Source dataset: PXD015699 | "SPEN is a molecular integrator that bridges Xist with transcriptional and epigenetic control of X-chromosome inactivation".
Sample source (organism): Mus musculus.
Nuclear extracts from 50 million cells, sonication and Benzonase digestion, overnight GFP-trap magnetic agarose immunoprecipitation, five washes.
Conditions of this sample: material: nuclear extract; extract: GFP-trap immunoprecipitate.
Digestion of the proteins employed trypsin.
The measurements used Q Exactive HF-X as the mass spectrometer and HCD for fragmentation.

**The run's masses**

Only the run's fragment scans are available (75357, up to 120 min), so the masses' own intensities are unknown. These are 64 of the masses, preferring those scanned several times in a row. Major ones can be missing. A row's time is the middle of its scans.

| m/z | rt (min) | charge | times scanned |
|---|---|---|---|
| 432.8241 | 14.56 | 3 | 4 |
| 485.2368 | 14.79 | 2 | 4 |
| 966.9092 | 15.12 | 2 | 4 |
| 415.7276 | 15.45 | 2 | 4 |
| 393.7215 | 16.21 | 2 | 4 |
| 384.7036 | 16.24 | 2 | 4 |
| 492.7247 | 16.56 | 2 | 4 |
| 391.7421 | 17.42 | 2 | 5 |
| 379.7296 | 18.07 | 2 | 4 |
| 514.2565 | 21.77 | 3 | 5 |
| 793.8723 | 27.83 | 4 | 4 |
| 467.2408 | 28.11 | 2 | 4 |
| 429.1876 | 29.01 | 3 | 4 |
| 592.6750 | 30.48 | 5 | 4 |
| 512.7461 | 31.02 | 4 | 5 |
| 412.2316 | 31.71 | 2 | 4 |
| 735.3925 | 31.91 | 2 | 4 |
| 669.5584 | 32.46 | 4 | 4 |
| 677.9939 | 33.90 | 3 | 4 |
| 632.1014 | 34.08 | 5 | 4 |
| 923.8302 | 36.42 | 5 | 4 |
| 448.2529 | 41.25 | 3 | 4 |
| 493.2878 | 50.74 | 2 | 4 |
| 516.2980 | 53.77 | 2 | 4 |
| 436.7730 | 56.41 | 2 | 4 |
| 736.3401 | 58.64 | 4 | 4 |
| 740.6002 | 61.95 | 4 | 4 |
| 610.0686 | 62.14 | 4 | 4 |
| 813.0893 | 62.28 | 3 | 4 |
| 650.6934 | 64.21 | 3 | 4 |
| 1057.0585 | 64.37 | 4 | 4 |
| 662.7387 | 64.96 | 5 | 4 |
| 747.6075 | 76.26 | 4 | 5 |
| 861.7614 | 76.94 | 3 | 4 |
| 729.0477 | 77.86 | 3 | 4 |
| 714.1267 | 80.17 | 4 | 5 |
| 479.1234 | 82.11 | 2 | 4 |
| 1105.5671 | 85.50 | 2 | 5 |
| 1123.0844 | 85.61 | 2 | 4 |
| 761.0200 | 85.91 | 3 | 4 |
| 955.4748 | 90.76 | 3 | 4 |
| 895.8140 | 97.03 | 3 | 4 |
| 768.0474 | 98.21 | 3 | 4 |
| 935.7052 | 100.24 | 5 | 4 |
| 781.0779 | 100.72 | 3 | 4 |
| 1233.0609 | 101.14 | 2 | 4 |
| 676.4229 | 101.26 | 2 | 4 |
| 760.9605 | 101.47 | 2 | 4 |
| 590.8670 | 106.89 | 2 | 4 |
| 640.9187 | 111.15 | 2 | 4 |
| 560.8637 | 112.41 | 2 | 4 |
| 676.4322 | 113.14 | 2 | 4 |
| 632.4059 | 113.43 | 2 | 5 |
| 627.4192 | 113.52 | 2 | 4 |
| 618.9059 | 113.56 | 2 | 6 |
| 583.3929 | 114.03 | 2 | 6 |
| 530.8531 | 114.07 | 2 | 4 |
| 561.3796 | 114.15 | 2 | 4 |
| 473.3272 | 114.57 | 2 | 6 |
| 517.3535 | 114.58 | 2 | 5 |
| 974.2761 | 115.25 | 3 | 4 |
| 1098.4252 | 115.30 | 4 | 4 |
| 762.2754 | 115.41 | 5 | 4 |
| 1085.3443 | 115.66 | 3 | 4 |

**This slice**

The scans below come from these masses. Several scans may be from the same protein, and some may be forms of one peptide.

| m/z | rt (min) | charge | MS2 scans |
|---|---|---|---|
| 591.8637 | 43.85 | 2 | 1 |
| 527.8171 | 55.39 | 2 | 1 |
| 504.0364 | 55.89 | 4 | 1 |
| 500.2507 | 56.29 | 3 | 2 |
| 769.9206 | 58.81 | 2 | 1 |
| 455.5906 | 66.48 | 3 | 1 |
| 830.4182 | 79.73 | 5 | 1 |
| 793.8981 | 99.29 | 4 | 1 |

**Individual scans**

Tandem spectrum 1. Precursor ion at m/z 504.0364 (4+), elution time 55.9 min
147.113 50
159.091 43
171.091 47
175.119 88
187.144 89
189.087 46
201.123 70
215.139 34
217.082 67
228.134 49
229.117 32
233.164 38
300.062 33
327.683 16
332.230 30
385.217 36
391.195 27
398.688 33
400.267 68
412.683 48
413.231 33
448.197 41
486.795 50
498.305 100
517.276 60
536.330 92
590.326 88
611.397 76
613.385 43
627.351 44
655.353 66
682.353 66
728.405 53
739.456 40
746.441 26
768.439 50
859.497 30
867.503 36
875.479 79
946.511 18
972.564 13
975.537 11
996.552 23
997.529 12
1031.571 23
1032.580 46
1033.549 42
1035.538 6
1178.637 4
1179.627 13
Likeliest peptide: VRELLQQISAFDNVPRK (prob. 0.99)
Peak labels: y1 147.113, b3 385.217, y3 400.267, b4 498.305, y9²⁺ 517.276, b5 611.397, y5 613.385, y6 728.405, b6 739.456, b7 867.503, y7 875.479, y8 946.511, y9 1033.549
Probable second peptide in the scan: TDIFGVEETAIGKK [z=3] - b2 217.082, y3 332.230, y7 746.441, y10 1031.571, y11 1178.637

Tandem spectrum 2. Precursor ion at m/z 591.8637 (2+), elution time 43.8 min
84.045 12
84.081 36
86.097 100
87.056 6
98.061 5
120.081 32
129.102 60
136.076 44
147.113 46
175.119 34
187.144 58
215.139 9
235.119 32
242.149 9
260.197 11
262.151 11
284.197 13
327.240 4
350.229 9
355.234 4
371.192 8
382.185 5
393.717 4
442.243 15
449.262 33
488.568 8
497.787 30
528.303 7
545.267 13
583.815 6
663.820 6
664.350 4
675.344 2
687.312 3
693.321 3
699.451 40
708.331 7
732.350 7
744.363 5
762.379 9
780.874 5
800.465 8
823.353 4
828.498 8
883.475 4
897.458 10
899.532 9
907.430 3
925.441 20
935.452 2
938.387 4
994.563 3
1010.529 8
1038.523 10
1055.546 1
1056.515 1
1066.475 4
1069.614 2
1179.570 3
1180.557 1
Likeliest peptide: LGLAEPSVLRK (prob. 0.90)
Peak labels: immonium E-H2O 84.045, immonium K-NH3 84.081, immonium L/I 86.097, y1-H2O 129.102, y1 147.113, int. GLA 242.149, b3 284.197, a4 327.240, y6²⁺ 350.229, b4 355.234, int. GLAE 371.192, y6 699.451, y7 828.498, y8 899.532

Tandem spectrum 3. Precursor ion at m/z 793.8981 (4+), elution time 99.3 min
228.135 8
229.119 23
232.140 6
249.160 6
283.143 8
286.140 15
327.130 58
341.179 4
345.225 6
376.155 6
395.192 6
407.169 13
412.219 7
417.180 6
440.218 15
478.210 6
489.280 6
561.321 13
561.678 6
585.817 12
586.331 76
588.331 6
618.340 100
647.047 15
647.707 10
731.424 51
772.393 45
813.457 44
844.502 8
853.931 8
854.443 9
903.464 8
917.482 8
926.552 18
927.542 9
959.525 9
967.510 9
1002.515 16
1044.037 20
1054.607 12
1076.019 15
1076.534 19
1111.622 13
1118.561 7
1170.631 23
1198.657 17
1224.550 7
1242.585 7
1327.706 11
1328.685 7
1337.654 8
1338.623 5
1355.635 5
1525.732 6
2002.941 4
Likeliest peptide: GYWAGLDASAQTTSHELTIPNDLIGCIIGR (prob. 0.90)
Peak labels: y2 232.140, int. GLD 286.140, int. PND 327.130, y3 345.225, b3 407.169, b4 478.210, y5 561.321, y11²⁺ 585.817, y6 618.340, y7 731.424, y8 844.502, y17-NH3²⁺ 917.482, y9 959.525, y18-H2O²⁺ 967.510, y11 1170.631, b19 2002.941

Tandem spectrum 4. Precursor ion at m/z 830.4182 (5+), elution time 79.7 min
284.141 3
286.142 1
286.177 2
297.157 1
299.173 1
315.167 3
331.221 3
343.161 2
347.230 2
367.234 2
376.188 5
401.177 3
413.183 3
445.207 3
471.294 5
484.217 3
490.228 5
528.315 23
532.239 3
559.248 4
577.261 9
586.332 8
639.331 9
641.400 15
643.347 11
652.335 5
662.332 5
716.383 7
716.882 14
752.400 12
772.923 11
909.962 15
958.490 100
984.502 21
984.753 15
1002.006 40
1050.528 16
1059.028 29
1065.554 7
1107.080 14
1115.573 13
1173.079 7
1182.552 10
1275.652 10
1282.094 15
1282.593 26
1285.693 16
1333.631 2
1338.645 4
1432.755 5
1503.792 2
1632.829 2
Likeliest peptide: no confident match
Several fragments fit a peptide of similar m/z: FDLNSPWEAFPAYRQPPESLK [z=3] - y3 347.230, b3 376.188, b4 490.228, b5 577.261, y11 1285.693, y12 1432.755, y13 1503.792, y14 1632.829

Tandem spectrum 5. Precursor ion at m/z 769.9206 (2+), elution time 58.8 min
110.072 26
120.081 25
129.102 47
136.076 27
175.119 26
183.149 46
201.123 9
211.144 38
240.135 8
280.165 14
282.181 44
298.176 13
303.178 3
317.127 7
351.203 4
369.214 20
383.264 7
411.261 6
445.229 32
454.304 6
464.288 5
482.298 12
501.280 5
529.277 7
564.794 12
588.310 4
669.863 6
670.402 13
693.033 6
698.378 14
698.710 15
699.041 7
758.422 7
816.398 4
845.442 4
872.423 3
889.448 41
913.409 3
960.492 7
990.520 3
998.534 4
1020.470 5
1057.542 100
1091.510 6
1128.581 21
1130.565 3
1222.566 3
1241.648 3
Likeliest peptide: LSPIAPAPGFSPSAAR (prob. 0.99)
Peak labels: immonium F 120.081, y1 175.119, int. PI-CO 183.149, b2 201.123, int. PI 211.144, int. APA 240.135, b3-H2O 280.165, int. PIA 282.181, b3 298.176, int. SPIA 369.214, a4 383.264, b4 411.261, y9²⁺ 445.229, a5 454.304, b5-H2O 464.288, b5 482.298, y5 501.280, y11²⁺ 529.277, y12²⁺ 564.794, y6 588.310, y14²⁺ 669.863, y9-NH3 872.423, y9 889.448, y10 960.492, y11 1057.542, y12 1128.581

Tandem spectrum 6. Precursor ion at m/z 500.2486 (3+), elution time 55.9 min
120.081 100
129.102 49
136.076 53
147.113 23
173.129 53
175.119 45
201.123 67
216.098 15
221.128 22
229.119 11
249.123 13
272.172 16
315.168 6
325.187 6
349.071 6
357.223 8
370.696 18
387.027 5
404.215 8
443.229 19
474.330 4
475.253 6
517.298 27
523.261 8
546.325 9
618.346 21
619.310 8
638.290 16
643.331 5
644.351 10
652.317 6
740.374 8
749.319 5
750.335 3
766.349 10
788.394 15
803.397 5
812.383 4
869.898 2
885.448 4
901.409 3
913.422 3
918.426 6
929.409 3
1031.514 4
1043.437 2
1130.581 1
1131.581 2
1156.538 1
Likeliest peptide: AASILNYQDNSFR (prob. 0.99)
Peak labels: immonium F 120.081, immonium Y 136.076, y1 175.119, b4-H2O 325.187, y4 523.261, y5 638.290, y6-NH3 749.319, y6 766.349, y7 929.409, y9 1156.538

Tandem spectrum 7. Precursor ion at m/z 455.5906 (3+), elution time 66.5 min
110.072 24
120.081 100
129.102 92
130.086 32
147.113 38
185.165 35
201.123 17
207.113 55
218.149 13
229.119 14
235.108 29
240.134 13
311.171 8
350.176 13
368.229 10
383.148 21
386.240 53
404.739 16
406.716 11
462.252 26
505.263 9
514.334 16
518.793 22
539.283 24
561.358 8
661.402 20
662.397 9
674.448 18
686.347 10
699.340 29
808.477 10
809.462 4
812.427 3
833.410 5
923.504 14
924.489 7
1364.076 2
Likeliest peptide: QSIIDFFKPAAK (prob. 0.99)
Peak labels: immonium F 120.081, y1-H2O 129.102, y1-NH3 130.086, y1 147.113, y2-NH3 201.123, y2 218.149, int. ID 229.119, int. PAA 240.134, b3-H2O 311.171, y4-H2O 368.229, y4 386.240, y7²⁺ 404.739, y8²⁺ 462.252, y5 514.334, y9²⁺ 518.793, b5-H2O 539.283, y6 661.402, b6-H2O 686.347, y7 808.477, b7-H2O 833.410, y8 923.504

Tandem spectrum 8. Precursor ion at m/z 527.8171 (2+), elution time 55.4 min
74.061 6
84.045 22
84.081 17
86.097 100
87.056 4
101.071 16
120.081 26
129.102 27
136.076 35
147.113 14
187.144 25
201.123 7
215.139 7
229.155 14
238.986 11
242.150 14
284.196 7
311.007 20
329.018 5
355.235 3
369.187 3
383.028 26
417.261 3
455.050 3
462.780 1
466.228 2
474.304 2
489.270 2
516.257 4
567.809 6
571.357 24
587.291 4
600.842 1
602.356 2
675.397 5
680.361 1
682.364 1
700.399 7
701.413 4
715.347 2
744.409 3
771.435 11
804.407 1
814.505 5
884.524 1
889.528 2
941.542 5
Relative to scan 2, the neutral mass is about 128.09 Da lighter. Recurring here: scan 2's b3 and b4. Shifted by that mass: that scan's y6 to 571.357 (y5 here), y7 to 700.399 (y6 here), y8 to 771.435 (y7 here).
Likeliest peptide: LGLAEPSVLR (prob. 0.99)
Peak labels: immonium E-H2O 84.045, immonium L/I 86.097, int. GLA 242.150, b3 284.196, b4 355.235, y4 474.304, y5 571.357, y6 700.399, y7 771.435, y8 884.524, y9 941.542
Probable second peptide in the scan: RPDFAQQQAMQQLTFDGK [z=4] - y1 147.113, b3 369.187, y4 466.228, b4 516.257, b5 587.291, y6 680.361

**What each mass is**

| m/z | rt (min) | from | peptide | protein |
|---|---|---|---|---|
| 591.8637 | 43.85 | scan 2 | LGLAEPSVLRK | Orc6 |
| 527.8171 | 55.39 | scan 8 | LGLAEPSVLR | Orc6 |
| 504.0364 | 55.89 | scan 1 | VRELLQQISAFDNVPRK | Lyar |
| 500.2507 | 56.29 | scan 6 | AASILNYQDNSFR | Klf10 |
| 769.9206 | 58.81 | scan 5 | LSPIAPAPGFSPSAAR | Klf10 |
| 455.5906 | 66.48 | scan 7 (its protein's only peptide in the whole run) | QSIIDFFKPAAK | Slf2 (rests on one peptide) |
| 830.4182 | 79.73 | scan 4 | no label | - |
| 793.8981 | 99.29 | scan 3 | GYWAGLDASAQTTSHELTIPNDLIGCIIGR | Pcbp2 |

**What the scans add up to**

- Scans 2 and 8: 2 peptides of Origin recognition complex subunit 6 (Orc6, Q9WUJ8). These scans cover residues 13-23 of its 262 residues.
- Scans 5 and 6: 2 peptides of Krueppel-like factor 10 (Klf10, O89091). These scans cover residues 173-185 and 340-355 of its 479 residues.